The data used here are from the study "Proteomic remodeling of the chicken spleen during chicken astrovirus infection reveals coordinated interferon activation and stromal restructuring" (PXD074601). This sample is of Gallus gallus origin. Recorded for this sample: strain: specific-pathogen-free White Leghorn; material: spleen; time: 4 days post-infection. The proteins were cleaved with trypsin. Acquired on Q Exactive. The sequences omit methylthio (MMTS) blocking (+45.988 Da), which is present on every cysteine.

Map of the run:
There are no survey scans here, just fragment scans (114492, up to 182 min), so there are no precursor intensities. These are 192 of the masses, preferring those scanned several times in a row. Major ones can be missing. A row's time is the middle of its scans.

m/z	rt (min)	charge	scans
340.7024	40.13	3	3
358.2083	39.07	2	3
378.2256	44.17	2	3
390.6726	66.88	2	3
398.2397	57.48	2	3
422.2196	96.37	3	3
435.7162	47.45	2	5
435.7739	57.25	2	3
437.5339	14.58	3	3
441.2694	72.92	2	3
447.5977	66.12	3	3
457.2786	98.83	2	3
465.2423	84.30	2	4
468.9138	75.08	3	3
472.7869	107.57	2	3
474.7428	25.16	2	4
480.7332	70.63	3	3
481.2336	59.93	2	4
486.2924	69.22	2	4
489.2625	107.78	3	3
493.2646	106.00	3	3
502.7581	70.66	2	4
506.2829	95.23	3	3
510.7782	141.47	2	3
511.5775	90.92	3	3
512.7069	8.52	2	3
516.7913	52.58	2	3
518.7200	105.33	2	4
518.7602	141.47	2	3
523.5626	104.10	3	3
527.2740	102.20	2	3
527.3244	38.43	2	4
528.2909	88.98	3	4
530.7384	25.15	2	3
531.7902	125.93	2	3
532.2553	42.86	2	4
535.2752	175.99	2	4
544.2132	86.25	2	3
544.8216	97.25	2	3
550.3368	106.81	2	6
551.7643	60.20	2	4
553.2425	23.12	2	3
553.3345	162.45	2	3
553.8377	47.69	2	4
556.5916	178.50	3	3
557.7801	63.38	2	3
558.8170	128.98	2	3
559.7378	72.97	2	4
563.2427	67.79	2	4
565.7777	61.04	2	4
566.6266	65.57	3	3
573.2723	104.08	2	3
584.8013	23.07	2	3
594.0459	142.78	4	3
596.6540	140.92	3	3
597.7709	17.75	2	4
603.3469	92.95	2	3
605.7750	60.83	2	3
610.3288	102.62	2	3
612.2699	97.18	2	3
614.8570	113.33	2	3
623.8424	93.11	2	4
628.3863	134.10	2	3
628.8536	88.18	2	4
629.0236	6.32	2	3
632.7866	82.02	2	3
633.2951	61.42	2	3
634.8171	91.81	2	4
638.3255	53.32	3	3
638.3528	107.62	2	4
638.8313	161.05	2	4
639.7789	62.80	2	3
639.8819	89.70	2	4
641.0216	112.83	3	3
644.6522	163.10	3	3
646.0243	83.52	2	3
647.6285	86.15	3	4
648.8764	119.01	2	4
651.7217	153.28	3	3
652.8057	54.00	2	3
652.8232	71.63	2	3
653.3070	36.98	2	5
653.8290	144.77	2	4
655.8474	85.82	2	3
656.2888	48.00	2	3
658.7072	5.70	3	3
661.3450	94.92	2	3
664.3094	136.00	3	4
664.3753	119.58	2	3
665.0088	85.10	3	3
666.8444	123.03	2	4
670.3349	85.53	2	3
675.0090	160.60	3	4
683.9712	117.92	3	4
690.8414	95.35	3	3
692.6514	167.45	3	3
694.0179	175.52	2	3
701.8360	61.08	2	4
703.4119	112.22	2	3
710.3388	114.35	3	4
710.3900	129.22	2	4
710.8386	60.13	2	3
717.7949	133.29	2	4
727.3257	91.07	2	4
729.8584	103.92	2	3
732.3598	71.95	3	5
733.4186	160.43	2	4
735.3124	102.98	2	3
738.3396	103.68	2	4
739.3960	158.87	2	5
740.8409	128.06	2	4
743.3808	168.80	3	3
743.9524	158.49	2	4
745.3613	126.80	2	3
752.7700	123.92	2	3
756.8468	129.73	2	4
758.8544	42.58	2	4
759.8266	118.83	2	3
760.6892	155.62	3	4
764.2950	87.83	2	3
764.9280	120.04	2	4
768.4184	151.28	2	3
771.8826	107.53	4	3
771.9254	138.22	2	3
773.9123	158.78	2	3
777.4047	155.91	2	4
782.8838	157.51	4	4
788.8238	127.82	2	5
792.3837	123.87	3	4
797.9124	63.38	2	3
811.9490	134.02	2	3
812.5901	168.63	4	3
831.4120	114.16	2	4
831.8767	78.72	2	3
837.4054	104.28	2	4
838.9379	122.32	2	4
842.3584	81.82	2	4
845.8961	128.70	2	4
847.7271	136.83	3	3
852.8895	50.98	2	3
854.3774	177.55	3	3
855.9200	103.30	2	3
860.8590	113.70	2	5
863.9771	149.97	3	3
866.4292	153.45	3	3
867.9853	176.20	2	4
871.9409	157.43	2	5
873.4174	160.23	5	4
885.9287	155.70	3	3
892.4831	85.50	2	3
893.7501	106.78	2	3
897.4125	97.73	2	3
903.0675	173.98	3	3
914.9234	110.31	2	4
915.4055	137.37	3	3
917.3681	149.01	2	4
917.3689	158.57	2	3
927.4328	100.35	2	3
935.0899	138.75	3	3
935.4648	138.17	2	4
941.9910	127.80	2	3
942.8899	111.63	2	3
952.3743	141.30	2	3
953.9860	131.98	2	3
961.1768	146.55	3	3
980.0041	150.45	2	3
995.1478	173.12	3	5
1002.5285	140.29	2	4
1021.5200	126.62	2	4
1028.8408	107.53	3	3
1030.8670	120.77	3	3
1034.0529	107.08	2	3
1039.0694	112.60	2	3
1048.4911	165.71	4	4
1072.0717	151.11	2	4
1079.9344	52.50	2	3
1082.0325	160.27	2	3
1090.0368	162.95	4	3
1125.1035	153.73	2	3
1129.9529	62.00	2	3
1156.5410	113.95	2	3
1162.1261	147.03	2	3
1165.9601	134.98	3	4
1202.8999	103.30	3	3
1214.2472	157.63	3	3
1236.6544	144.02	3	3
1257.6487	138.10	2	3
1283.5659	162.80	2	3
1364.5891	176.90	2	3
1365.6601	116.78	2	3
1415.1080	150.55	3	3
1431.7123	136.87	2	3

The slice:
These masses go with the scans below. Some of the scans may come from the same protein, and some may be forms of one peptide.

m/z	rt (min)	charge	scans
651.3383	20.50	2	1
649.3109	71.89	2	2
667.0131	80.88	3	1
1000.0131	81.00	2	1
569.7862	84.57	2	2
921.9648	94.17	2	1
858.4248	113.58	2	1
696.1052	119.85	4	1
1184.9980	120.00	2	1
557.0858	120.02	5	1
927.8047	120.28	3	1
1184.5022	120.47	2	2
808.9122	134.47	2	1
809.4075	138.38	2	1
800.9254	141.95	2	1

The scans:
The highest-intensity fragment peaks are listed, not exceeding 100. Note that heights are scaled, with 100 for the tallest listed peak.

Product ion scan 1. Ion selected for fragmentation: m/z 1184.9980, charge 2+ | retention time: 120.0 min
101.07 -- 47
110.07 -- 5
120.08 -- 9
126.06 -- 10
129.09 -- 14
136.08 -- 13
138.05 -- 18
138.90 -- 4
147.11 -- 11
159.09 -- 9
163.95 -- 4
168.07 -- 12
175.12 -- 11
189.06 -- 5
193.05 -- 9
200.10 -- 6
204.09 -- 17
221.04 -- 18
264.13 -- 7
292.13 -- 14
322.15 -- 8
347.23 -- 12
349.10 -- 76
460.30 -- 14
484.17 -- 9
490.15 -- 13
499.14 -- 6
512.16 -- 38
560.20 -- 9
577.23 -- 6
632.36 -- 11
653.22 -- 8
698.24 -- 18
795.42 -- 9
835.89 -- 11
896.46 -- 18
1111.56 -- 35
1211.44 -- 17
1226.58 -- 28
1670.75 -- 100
ID: CAQYWPSMEN(+0.98)GSATYGDITVK as its M+1 isotope
Certainty: strong
From: Receptor-type tyrosine-protein phosphatase C (PTPRC, A0A8V0YFC8)
Marked peaks:
- 1670.75: y16
- 349.10: b3
- 101.07: Imm-Q
- 512.16: b4
- 1111.56: y11
- 1226.58: y12
- 896.46: y8
- 221.04: b2
- 698.24: b5
- 292.13: internal-QY
- 136.08: Imm-Y
- 347.23: y3
- 835.89: y16²⁺
- 632.36: y6
- 147.11: y1
- 159.09: Imm-W
- 560.20: internal-PSMEN(+0.98)
- 484.17: a4
- 193.05: a2
- 795.42: y7
- 264.13: internal-QY-CO
- 200.10: internal-AQ

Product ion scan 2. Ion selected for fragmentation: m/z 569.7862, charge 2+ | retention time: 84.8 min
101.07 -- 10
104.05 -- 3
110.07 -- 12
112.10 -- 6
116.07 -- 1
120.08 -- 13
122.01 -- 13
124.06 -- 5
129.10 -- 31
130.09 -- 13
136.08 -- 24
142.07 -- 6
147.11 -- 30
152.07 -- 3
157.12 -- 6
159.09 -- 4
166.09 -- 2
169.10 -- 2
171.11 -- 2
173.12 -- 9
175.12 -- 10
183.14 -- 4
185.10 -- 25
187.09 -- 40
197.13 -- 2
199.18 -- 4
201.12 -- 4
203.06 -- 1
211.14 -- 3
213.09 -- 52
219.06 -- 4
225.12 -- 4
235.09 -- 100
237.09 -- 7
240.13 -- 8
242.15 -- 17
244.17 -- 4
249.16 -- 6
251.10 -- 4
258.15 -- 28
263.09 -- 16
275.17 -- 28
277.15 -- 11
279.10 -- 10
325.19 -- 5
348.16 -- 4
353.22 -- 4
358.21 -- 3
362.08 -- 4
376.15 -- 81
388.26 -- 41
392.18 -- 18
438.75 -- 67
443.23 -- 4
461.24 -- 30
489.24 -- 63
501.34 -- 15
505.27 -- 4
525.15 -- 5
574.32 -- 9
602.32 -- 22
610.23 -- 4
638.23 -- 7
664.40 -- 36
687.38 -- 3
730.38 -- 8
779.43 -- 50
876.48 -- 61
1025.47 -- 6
ID: ICPDYIIQK
Certainty: very strong
From: Receptor-type tyrosine-protein phosphatase C (PTPRC, A0A8V0YFC8)
Marked peaks:
- 235.09: a2
- 376.15: internal-PDY
- 438.75: y7²⁺
- 489.24: internal-PDYI
- 876.48: y7
- 213.09: internal-PD
- 779.43: y6
- 388.26: y3
- 664.40: y5
- 147.11: y1
- 258.15: y2-NH3
- 275.17: y2
- 136.08: Imm-Y
- 602.32: internal-PDYII
- 392.18: internal-DYI
- 242.15: internal-IQ
- 263.09: b2
- 501.34: y4
- 130.09: y1-NH3
- 277.15: internal-YI
- 279.10: internal-DY
- 101.07: Imm-Q
- 730.38: internal-PDYIIQ
- 638.23: b5
- 249.16: internal-YI-CO
- 525.15: internal-CPDY
- 362.08: internal-CPD
- 251.10: internal-DY-CO
- 505.27: internal-DYII

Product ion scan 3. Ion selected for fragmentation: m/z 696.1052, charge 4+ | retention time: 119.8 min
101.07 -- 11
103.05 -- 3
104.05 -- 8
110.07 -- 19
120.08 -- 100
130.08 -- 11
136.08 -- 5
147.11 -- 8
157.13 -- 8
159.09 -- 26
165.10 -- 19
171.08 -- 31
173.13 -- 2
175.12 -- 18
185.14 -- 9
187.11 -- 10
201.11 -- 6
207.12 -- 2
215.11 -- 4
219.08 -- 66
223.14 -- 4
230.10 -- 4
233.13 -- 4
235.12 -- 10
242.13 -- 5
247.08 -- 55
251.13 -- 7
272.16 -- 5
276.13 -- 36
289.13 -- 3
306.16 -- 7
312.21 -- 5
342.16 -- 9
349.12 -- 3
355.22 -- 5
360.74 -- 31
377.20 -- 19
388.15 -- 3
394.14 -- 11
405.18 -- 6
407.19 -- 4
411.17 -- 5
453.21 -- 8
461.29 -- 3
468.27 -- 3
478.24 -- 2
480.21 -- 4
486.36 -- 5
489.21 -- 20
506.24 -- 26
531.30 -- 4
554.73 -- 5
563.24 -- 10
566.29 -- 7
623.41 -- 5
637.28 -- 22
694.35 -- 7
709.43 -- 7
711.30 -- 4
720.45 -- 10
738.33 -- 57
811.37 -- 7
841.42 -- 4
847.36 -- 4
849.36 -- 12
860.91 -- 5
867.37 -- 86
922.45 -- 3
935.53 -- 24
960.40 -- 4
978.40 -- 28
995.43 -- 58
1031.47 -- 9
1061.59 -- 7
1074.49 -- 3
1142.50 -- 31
ID: DVTHIQFTSWPDHGVPEDPHLLLK
Certainty: strong
From: Receptor-type tyrosine-protein phosphatase C (PTPRC, A0A8V0YFC8)
Marked peaks:
- 120.08: Imm-F
- 360.74: y6²⁺
- 506.24: internal-PDHGV
- 159.09: Imm-W
- 110.07: Imm-H
- 101.07: Imm-Q
- 187.11: a2
- 1031.47: b18²⁺
- 147.11: y1
- 453.21: b4
- 811.37: b14²⁺
- 694.35: b6
- 566.29: b5
- 1061.59: y9
- 860.91: b15²⁺
- 623.41: y5
- 312.21: y5²⁺
- 486.36: y4
- 531.30: y9²⁺
- 841.42: b7
- 461.29: internal-PHLL

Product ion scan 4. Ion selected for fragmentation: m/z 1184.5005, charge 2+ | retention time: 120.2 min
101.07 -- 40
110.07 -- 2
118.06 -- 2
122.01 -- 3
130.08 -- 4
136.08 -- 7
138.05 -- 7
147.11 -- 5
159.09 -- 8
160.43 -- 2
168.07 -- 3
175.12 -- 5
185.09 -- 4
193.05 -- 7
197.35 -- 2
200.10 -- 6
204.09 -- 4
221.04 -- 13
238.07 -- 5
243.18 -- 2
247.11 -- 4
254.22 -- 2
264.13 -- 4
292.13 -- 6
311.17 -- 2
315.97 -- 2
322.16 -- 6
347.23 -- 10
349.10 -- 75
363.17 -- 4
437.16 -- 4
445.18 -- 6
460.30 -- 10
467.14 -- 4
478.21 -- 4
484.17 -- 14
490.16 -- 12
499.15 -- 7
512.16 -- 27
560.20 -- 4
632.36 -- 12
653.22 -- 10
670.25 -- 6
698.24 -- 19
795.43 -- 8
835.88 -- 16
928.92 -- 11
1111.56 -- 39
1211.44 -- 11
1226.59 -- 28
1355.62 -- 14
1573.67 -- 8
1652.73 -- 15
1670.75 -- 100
ID: CAQYWPSMEN(+0.98)GSATYGDITVK
Certainty: very strong
From: Receptor-type tyrosine-protein phosphatase C (PTPRC, A0A8V0YFC8)
Marked peaks:
- 1670.75: y16
- 349.10: b3
- 101.07: Imm-Q
- 1111.56: y11
- 1226.59: y12
- 512.16: b4
- 698.24: b5
- 835.88: y16²⁺
- 1652.73: y16-H2O
- 1355.62: y13
- 484.17: a4
- 221.04: b2
- 632.36: y6
- 928.92: y17²⁺
- 347.23: y3
- 795.43: y7
- 159.09: Imm-W
- 136.08: Imm-Y
- 193.05: a2
- 670.25: a5
- 200.10: internal-AQ
- 445.18: internal-PSME
- 292.13: internal-QY
- 147.11: y1
- 560.20: internal-PSMEN(+0.98)
- 478.21: internal-QYW
- 264.13: internal-QY-CO
- 185.09: internal-PS
- 363.17: internal-AQY
- 437.16: internal-TYGD
- 122.01: a1

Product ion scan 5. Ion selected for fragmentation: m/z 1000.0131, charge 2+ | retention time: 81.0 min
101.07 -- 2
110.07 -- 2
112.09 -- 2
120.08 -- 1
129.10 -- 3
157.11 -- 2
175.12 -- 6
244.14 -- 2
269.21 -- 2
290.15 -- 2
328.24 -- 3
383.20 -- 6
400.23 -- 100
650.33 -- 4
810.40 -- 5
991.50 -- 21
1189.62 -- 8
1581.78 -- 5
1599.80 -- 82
ID: RKDPPSEPSLLEAEFQR
Certainty: strong
From: Receptor-type tyrosine-protein phosphatase C (PTPRC, A0A8V0YFC8)
Marked peaks:
- 400.23: b3
- 1599.80: y14
- 991.50: precursor-NH3²⁺
- 1189.62: y10
- 175.12: y1
- 383.20: b3-NH3
- 1581.78: y14-H2O
- 810.40: b7
- 650.33: y5
- 112.09: Imm-R-NH3
- 101.07: Imm-Q
- 157.11: y1-H2O
- 120.08: Imm-F

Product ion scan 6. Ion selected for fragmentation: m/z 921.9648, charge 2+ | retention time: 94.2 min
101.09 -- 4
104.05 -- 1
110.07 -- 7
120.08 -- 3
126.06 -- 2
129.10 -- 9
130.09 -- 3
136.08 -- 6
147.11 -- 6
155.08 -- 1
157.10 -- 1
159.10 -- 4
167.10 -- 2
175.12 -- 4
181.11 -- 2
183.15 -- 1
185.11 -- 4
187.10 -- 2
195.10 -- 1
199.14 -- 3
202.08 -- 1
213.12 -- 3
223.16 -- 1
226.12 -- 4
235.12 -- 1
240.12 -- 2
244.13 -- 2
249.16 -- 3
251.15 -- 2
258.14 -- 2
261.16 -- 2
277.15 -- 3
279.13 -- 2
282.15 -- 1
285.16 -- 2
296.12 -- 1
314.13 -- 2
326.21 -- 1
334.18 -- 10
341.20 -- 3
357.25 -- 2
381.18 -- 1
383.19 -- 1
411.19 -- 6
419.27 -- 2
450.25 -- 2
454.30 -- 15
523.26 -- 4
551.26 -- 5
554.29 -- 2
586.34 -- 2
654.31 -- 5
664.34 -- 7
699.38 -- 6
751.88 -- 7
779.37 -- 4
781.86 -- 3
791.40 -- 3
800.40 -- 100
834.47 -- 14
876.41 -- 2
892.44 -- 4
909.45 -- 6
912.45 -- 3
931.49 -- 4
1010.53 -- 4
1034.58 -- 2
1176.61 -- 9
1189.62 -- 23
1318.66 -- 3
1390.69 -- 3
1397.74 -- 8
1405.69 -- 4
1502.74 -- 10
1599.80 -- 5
Relative to scan 5, the neutral mass is about 156.10 Da lighter. Shared peaks include scan 5's y1, y10 and y14. Moved by the same mass: that scan's b3 to 244.13 (b2 here), b7 to 654.31 (b6 here).
ID: KDPPSEPSLLEAEFQR
Certainty: very strong
From: Receptor-type tyrosine-protein phosphatase C (PTPRC, A0A8V0YFC8)
Marked peaks:
- 800.40: y14²⁺
- 1189.62: y10
- 1502.74: y13
- 751.88: y13²⁺
- 411.19: b8-NH3²⁺
- 654.31: b6
- 1599.80: y14
- 892.44: y7
- 226.12: b2-H2O
- 1405.69: y12
- 779.37: y6
- 175.12: y1
- 120.08: Imm-F
- 791.40: y14-H2O²⁺
- 1318.66: y11
- 450.25: y3
- 244.13: b2
- 314.13: internal-PSE
- 296.12: internal-PSE-H2O
- 282.15: internal-PPS

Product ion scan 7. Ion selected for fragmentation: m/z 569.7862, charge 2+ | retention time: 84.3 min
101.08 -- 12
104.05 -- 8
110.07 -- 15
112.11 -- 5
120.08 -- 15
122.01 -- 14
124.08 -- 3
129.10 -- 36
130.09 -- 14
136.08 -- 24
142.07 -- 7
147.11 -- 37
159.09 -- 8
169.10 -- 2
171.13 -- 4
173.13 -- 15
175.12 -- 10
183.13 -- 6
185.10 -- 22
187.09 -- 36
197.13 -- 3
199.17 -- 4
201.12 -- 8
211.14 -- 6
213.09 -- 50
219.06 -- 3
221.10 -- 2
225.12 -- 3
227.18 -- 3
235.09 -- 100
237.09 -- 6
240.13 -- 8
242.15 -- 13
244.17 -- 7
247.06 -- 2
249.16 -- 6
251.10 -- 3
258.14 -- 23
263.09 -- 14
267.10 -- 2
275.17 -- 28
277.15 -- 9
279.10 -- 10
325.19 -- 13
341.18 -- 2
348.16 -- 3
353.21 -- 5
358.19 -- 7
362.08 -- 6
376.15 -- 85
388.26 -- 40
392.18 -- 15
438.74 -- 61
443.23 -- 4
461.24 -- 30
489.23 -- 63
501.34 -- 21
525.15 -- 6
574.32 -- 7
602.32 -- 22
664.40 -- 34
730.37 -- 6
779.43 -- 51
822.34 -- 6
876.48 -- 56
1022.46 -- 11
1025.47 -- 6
Same precursor as scan 2. Recurring here: that scan's y1, y2, y3, y4, y5, y6, y7 and y7²⁺.
ID: ICPDYIIQK
Certainty: very strong
From: Receptor-type tyrosine-protein phosphatase C (PTPRC, A0A8V0YFC8)
Marked peaks:
- 235.09: a2
- 376.15: internal-PDY
- 489.23: internal-PDYI
- 438.74: y7²⁺
- 876.48: y7
- 779.43: y6
- 388.26: y3
- 147.11: y1
- 664.40: y5
- 275.17: y2
- 136.08: Imm-Y
- 258.14: y2-NH3
- 602.32: internal-PDYII
- 501.34: y4
- 392.18: internal-DYI
- 263.09: b2
- 130.09: y1-NH3
- 242.15: internal-IQ
- 279.10: internal-DY
- 277.15: internal-YI
- 1025.47: y8
- 730.37: internal-PDYIIQ
- 249.16: internal-YI-CO
- 525.15: internal-CPDY
- 362.08: internal-CPD
- 219.06: internal-CP-CO
- 227.18: internal-II
- 247.06: internal-CP

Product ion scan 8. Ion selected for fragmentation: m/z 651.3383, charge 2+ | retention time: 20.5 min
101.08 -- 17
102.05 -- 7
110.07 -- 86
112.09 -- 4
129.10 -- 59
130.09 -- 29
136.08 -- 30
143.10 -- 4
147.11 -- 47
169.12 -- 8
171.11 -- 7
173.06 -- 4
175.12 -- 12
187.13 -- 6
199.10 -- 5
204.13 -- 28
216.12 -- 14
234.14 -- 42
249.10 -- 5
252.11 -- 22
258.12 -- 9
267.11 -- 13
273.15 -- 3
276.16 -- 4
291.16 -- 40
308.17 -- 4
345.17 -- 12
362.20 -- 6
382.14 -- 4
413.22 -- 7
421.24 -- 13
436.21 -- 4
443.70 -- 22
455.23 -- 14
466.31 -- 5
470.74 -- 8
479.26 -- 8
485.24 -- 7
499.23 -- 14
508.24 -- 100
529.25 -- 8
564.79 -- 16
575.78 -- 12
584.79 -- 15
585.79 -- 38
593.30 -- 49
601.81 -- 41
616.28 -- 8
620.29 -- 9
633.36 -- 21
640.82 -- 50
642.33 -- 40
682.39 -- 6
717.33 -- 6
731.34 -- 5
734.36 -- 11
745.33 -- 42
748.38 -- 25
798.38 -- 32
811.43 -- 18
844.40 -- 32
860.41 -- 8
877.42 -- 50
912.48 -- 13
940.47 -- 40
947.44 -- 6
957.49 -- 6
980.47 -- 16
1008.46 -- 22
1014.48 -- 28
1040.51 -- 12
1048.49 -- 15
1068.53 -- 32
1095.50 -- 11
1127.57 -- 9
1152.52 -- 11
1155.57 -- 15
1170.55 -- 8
ID: VPIRSEEEQSK
Certainty: very strong
From: Receptor-type tyrosine-protein phosphatase C (PTPRC, A0A8V0YFC8)
Marked peaks:
- 593.30: y10-NH3²⁺
- 147.11: y1
- 234.14: y2
- 601.81: y10²⁺
- 940.47: b8
- 642.33: precursor-H2O²⁺
- 1068.53: b9
- 811.43: b7
- 1155.57: b10
- 912.48: a8
- 345.17: y3-NH3
- 1127.57: a10
- 620.29: y5
- 470.74: b8²⁺
- 362.20: y3
- 682.39: b6
- 466.31: b4

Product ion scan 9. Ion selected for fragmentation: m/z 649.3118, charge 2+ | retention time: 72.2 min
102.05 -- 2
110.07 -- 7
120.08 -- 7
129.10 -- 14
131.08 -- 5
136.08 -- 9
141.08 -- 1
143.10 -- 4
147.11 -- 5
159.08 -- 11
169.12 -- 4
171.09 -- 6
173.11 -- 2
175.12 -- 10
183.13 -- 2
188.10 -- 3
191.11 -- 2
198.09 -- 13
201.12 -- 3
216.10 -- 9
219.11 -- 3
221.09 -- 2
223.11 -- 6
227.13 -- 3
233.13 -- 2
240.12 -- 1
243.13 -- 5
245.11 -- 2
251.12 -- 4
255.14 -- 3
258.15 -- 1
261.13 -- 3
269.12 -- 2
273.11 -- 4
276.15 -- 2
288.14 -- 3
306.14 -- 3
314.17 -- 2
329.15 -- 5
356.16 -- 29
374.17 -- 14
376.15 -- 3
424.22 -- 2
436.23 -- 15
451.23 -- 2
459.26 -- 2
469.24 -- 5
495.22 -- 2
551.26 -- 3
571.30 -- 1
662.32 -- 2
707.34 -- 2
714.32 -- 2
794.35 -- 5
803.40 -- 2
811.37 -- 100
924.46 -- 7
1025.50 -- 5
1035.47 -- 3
ID: SANTIPYDFNR
Certainty: very strong
From: Receptor-type tyrosine-protein phosphatase C (PTPRC, A0A8V0YFC8)
Marked peaks:
- 811.37: y6
- 356.16: b4-H2O
- 436.23: y3
- 374.17: b4
- 198.09: internal-NT-H2O
- 175.12: y1
- 216.10: internal-NT
- 136.08: Imm-Y
- 120.08: Imm-F
- 924.46: y7
- 794.35: y6-NH3
- 1025.50: y8
- 469.24: b5-H2O
- 131.08: a2
- 376.15: internal-PYD
- 188.10: internal-NT-CO
- 551.26: y4
- 714.32: y5

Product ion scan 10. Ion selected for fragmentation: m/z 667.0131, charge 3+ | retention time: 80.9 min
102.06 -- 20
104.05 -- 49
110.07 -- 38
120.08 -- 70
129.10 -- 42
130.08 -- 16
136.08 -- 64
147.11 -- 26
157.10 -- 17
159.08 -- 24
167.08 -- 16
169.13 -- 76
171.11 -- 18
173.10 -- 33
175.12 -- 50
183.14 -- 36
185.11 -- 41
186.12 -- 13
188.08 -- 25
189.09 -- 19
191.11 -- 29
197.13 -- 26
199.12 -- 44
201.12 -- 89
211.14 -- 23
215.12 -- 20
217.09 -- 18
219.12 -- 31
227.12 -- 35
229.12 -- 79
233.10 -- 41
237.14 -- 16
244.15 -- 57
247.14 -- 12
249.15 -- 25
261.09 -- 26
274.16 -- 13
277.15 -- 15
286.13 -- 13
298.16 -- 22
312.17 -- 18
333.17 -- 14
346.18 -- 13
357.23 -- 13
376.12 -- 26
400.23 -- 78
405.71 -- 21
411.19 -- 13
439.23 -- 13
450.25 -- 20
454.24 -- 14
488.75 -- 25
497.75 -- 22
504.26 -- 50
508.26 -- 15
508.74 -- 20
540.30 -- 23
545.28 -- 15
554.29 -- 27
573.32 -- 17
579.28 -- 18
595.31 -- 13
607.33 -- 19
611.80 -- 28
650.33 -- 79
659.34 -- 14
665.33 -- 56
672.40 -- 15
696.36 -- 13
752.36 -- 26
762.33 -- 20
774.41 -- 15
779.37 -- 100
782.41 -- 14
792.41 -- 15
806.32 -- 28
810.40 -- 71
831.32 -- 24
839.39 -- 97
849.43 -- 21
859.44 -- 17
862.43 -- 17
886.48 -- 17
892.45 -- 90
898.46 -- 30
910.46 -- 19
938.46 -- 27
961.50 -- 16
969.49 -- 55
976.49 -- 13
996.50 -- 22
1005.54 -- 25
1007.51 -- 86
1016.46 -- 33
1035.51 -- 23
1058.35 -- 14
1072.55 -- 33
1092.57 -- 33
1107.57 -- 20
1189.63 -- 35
The same neutral mass as scan 5, at another charge and at about the same time. The peaks in common include scan 5's b3, b7, y1, y5 and y10.
ID: RKDPPSEPSLLEAEFQR
Certainty: very strong
From: Receptor-type tyrosine-protein phosphatase C (PTPRC, A0A8V0YFC8)
Marked peaks:
- 779.37: y6
- 892.45: y7
- 650.33: y5
- 400.23: b3
- 810.40: b7
- 120.08: Imm-F
- 175.12: y1
- 1189.63: y10
- 1092.57: y9
- 554.29: b10²⁺
- 488.75: b9-H2O²⁺
- 1005.54: y8
- 497.75: b9²⁺
- 405.71: b7²⁺
- 762.33: y6-NH3
- 102.06: Imm-E
- 450.25: y3
- 1107.57: b10
- 545.28: b10-H2O²⁺
- 782.41: a7
- 454.24: b8²⁺
- 411.19: internal-PPSE
- 595.31: y10²⁺
- 976.49: b9-H2O
Further peaks fit a co-eluting peptide: MEDADVVSELPK, charge 2, m/z 666.82; its peaks: b2 261.09, b3 376.12, y6 672.40, y8 886.48, y10 1072.55

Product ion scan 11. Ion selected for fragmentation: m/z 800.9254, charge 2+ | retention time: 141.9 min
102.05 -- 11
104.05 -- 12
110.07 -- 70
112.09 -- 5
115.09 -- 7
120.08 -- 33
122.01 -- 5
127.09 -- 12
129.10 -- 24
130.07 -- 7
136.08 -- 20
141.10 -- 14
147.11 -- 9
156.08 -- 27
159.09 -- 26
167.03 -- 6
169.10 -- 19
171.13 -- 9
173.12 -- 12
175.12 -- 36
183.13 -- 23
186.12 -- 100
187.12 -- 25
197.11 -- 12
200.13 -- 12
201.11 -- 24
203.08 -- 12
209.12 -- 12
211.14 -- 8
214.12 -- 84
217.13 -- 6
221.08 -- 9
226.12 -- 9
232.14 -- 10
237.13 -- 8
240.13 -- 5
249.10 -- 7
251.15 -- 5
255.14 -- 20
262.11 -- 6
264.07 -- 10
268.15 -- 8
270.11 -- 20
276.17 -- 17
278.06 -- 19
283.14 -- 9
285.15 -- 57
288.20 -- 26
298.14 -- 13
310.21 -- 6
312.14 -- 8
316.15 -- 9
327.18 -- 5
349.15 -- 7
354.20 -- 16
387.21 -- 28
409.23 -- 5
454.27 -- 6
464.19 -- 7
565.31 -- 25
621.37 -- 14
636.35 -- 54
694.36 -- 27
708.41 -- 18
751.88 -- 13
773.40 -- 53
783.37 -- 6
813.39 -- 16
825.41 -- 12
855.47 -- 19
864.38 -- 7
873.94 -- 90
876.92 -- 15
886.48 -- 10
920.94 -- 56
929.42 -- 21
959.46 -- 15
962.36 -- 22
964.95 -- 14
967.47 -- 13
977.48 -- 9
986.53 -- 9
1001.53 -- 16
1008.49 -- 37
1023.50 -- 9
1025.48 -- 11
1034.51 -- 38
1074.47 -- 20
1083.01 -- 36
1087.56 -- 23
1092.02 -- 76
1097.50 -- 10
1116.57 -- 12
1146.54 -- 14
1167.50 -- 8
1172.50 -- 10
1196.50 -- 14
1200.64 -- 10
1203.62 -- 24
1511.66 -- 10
ID: VNALSNFFSGPIVVH
Certainty: very strong
From: Receptor-type tyrosine-protein phosphatase C (PTPRC, A0A8V0YFC8)
Marked peaks:
- 186.12: a2
- 214.12: b2
- 110.07: Imm-H
- 285.15: b3
- 120.08: Imm-F
- 156.08: y1
- 694.36: y13²⁺
- 1203.62: y11
- 255.14: y2
- 855.47: y8
- 708.41: y7
- 621.37: y6
- 1116.57: y10
- 237.13: y2-H2O
- 349.15: internal-SNF
- 310.21: internal-PIV

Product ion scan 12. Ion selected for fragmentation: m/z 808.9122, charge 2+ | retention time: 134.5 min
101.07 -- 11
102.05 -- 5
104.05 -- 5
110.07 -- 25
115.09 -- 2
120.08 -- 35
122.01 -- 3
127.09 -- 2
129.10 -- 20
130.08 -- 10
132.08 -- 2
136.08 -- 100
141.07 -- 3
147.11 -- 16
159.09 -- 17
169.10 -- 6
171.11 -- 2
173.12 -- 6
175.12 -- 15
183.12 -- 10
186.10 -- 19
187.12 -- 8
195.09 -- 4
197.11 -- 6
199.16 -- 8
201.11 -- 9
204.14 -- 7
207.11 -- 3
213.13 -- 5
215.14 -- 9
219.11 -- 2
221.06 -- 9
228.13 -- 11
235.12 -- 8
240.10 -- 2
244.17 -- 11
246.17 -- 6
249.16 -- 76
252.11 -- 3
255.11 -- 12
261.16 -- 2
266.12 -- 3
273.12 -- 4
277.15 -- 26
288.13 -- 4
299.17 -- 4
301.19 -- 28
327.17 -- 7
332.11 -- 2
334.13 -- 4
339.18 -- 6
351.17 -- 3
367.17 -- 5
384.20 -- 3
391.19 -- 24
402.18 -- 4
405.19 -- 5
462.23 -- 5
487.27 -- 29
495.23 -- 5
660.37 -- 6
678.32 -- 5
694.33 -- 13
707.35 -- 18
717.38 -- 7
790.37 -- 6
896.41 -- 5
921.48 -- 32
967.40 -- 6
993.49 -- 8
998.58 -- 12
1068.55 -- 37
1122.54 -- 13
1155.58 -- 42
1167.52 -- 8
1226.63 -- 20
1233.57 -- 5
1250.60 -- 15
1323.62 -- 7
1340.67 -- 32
ID: YINASFITGYWGPK
Certainty: very strong
From: Receptor-type tyrosine-protein phosphatase C (PTPRC, A0A8V0YFC8)
Marked peaks:
- 136.08: Imm-Y
- 249.16: a2
- 1155.58: y10
- 1068.55: y9
- 120.08: Imm-F
- 921.48: y8
- 1340.67: y12
- 487.27: y4
- 301.19: y3
- 277.15: b2
- 391.19: b3
- 1226.63: y11
- 707.35: y6
- 159.09: Imm-W
- 147.11: y1
- 255.11: internal-NAS-H2O
- 228.13: internal-IN
- 244.17: y2
- 462.23: b4
- 678.32: b6-H2O
- 273.12: internal-NAS
- 299.17: internal-INA
- 261.16: internal-FI

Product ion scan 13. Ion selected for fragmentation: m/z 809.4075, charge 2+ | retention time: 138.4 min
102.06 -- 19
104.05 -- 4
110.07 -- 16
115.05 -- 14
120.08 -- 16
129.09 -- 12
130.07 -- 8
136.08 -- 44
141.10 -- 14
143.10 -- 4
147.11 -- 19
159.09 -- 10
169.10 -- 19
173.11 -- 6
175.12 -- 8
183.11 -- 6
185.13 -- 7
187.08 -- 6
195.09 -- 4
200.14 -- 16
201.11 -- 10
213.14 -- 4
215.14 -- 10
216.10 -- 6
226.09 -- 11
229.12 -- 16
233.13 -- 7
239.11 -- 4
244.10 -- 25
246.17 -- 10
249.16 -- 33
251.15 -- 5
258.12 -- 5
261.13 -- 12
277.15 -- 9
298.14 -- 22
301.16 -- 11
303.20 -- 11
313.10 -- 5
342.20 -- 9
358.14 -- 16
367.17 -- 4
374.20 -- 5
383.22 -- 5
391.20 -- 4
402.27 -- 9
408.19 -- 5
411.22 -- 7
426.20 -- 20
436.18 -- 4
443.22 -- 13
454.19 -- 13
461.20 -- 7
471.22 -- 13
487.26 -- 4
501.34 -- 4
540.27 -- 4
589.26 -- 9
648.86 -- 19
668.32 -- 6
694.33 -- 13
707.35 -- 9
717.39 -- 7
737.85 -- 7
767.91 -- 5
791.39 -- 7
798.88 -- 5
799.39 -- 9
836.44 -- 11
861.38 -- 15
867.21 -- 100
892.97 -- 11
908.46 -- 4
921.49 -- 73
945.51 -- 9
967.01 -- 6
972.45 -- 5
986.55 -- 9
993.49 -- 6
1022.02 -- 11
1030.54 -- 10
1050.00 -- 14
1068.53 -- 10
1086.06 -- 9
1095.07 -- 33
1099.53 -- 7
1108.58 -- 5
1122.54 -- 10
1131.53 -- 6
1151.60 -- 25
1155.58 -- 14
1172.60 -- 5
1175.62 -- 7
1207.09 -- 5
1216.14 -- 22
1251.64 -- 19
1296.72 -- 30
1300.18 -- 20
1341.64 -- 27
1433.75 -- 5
ID: YINASFITGYWGPK as its M+1 isotope
Certainty: moderate
Could also be: YIN(+0.98)ASFITGYWGPK [very weak]
The 1 Da shift has two readings: isotope or deamidation.
From: Receptor-type tyrosine-protein phosphatase C (PTPRC, A0A8V0YFC8), if the peptide is right
Marked peaks for the leading candidate:
- 921.49: y8
- 136.08: Imm-Y
- 249.16: a2
- 147.11: y1
- 120.08: Imm-F
- 1155.58: y10
- 1068.53: y9
- 707.35: y6
- 277.15: b2
- 791.39: y7-NH3
- 487.26: y4
- 391.20: b3

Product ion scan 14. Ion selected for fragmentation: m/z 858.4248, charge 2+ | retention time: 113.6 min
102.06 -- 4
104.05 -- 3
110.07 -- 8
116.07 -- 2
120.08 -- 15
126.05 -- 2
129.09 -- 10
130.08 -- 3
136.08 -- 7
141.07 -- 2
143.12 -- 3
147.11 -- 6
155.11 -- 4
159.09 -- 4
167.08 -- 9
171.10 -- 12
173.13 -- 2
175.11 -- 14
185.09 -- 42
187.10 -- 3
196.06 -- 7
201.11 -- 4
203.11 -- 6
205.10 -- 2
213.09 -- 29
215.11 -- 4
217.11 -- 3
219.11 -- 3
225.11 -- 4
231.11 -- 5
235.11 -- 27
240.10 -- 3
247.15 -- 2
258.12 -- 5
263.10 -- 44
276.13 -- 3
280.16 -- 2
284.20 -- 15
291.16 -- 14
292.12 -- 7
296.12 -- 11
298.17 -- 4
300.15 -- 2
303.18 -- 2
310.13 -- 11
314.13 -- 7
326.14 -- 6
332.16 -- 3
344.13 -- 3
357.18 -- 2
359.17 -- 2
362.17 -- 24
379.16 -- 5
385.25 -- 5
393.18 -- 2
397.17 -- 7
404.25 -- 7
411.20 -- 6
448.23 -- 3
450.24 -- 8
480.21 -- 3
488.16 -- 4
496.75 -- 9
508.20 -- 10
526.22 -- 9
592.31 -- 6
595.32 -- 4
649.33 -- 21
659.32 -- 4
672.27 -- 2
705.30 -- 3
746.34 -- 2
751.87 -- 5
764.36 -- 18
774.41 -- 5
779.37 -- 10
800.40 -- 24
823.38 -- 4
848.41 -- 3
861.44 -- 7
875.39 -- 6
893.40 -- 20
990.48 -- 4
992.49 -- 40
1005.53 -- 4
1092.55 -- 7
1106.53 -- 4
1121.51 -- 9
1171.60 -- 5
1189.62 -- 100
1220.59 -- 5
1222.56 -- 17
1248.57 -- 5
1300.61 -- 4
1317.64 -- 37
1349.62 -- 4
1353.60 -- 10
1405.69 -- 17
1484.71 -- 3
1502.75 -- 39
ID: DPPSEPSLLEAEFQR as its M+1 isotope
Certainty: strong
From: Receptor-type tyrosine-protein phosphatase C (PTPRC, A0A8V0YFC8)
Marked peaks:
- 1189.62: y10
- 185.09: a2
- 1502.75: y13
- 213.09: b2
- 800.40: y14²⁺
- 1405.69: y12
- 120.08: Imm-F
- 310.13: b3
- 779.37: y6
- 508.20: b5-H2O
- 526.22: b5
- 450.24: y3
- 397.17: b4
- 1092.55: y9
- 379.16: b4-H2O
- 751.87: y13²⁺
- 1171.60: y10-H2O
- 595.32: y10²⁺
- 102.06: Imm-E
- 1005.53: y8
- 823.38: b8
- 303.18: y2

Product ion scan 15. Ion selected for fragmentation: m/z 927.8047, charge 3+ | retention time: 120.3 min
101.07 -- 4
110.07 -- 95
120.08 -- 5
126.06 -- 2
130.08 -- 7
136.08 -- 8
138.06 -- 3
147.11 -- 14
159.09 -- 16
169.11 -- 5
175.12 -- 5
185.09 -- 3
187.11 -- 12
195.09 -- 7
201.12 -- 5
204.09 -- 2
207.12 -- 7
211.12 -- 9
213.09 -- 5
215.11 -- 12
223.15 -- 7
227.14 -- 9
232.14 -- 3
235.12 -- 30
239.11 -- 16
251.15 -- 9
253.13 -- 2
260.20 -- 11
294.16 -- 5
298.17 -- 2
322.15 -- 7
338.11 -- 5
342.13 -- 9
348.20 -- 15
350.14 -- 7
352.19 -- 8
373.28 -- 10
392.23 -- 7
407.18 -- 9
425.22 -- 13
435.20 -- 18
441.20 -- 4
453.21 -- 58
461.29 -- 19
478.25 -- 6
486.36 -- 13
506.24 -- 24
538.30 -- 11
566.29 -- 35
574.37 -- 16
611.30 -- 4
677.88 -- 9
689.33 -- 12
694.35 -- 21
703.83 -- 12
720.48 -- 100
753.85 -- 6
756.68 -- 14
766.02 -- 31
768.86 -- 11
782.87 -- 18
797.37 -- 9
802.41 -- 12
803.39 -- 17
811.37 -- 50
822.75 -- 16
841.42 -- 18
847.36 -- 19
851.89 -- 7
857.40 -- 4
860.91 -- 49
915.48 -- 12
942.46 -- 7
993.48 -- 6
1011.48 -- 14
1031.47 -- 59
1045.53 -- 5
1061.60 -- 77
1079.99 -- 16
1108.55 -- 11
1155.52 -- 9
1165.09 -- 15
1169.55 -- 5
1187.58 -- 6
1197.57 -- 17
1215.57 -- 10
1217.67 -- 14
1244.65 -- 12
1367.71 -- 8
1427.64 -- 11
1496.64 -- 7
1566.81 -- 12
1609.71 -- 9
The same neutral mass as scan 3, in a different charge state and at about the same time. Shared peaks include that scan's b6, b7, b14²⁺, b15²⁺, b18²⁺, y1, y4 and y9.
ID: DVTHIQFTSWPDHGVPEDPHLLLK
Certainty: very strong
From: Receptor-type tyrosine-protein phosphatase C (PTPRC, A0A8V0YFC8)
Marked peaks:
- 720.48: y6
- 110.07: Imm-H
- 1061.60: y9
- 1031.47: b18²⁺
- 453.21: b4
- 811.37: b14²⁺
- 860.91: b15²⁺
- 566.29: b5
- 235.12: internal-PH
- 506.24: internal-PDHGV
- 694.35: b6
- 461.29: internal-PHLL
- 782.87: b13²⁺
- 841.42: b7
- 435.20: b4-H2O
- 1197.57: b10-H2O
- 1079.99: b19²⁺
- 822.75: y21³⁺
- 239.11: internal-TH
- 574.37: internal-PHLLL
- 159.09: Imm-W
- 348.20: internal-PHL
- 1165.09: y20²⁺
- 147.11: y1
- 1011.48: b9-H2O
- 1217.67: y11
- 425.22: a4
- 486.36: y4
- 689.33: internal-PEDPHL
- 187.11: a2
- 1566.81: y14
- 1427.64: b12
- 260.20: y2
- 1108.55: y19²⁺
- 538.30: a5
- 373.28: y3
- 1215.57: b10
- 251.15: internal-HI
- 342.13: internal-PED
- 677.88: y12²⁺
- 207.12: internal-PH-CO
- 223.15: internal-HI-CO
- 851.89: b15-H2O²⁺
- 350.14: internal-PDH
- 942.46: b8
- 195.09: internal-HG
- 1187.58: a10
- 294.16: internal-HGV
- 120.08: Imm-F
- 213.09: internal-PD
- 201.12: internal-VT
- 101.07: Imm-Q
- 441.20: internal-VPED
- 185.09: internal-PD-CO

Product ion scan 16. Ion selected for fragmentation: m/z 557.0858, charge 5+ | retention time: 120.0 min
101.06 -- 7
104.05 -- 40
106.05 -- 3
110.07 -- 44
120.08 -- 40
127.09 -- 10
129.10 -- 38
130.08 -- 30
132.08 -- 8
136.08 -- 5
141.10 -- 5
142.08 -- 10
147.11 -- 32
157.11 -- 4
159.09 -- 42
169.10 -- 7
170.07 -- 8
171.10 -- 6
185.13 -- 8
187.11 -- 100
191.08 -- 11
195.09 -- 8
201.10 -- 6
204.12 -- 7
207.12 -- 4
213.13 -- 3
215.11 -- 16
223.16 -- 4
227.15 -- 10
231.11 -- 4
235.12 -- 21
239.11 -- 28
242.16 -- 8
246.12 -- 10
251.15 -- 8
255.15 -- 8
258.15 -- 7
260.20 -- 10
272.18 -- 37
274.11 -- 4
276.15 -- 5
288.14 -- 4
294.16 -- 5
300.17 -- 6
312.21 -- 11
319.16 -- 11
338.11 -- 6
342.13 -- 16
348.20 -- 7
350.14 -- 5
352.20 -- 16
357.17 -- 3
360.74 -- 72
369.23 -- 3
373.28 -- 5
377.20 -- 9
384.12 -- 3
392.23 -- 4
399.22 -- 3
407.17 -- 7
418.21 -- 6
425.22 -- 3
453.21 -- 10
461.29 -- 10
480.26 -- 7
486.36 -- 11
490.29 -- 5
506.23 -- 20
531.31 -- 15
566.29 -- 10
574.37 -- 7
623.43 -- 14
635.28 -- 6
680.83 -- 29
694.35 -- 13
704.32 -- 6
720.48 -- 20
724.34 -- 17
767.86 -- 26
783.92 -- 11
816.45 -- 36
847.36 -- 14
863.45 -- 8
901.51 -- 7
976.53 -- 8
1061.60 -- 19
Same neutral mass as scan 15, in a different charge state and at about the same time. Shared peaks include that scan's b4, b5, b6, y2, y3, y4, y6 and y9.
ID: DVTHIQFTSWPDHGVPEDPHLLLK
Certainty: strong
From: Receptor-type tyrosine-protein phosphatase C (PTPRC, A0A8V0YFC8)
Marked peaks:
- 187.11: a2
- 360.74: y6²⁺
- 110.07: Imm-H
- 159.09: Imm-W
- 120.08: Imm-F
- 506.23: internal-PDHGV
- 720.48: y6
- 1061.60: y9
- 342.13: internal-PED
- 531.31: y9²⁺
- 623.43: y5
- 694.35: b6
- 783.92: y14²⁺
- 486.36: y4
- 566.29: b5
- 461.29: internal-PHLL
- 453.21: b4
- 260.20: y2
- 574.37: internal-PHLLL
- 348.20: internal-PHL
- 480.26: internal-THIQ
- 407.17: internal-PDHG
- 373.28: y3
- 294.16: internal-HGV
- 350.14: internal-PDH
- 425.22: a4

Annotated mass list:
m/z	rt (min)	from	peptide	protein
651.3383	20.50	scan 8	VPIRSEEEQSK	PTPRC
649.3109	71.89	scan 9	SANTIPYDFNR	PTPRC
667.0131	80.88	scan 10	RKDPPSEPSLLEAEFQR	PTPRC
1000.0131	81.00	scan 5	RKDPPSEPSLLEAEFQR	PTPRC
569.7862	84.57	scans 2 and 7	ICPDYIIQK	PTPRC
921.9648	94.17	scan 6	KDPPSEPSLLEAEFQR	PTPRC
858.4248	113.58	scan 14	DPPSEPSLLEAEFQR as its M+1 isotope	PTPRC
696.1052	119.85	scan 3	DVTHIQFTSWPDHGVPEDPHLLLK	PTPRC
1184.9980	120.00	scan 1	CAQYWPSMEN(+0.98)GSATYGDITVK as its M+1 isotope	PTPRC
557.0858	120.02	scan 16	DVTHIQFTSWPDHGVPEDPHLLLK	PTPRC
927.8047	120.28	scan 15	DVTHIQFTSWPDHGVPEDPHLLLK	PTPRC
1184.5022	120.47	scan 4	CAQYWPSMEN(+0.98)GSATYGDITVK	PTPRC
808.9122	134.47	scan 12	YINASFITGYWGPK	PTPRC
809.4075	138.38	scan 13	YINASFITGYWGPK as its M+1 isotope (uncertain)	PTPRC, if the peptide is right
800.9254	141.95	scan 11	VNALSNFFSGPIVVH	PTPRC

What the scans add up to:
- Scans 1, 2, 3, 4, 5, 6, 7, 8, 9, 10, 11, 12, 14, 15 and 16: 10 peptides of Receptor-type tyrosine-protein phosphatase C (PTPRC, A0A8V0YFC8). These scans cover residues 695-715, 721-729, 743-766, 771-785, 867-883, 907-928 and 950-963 of its 1237 residues. Scan 13 may belong here too.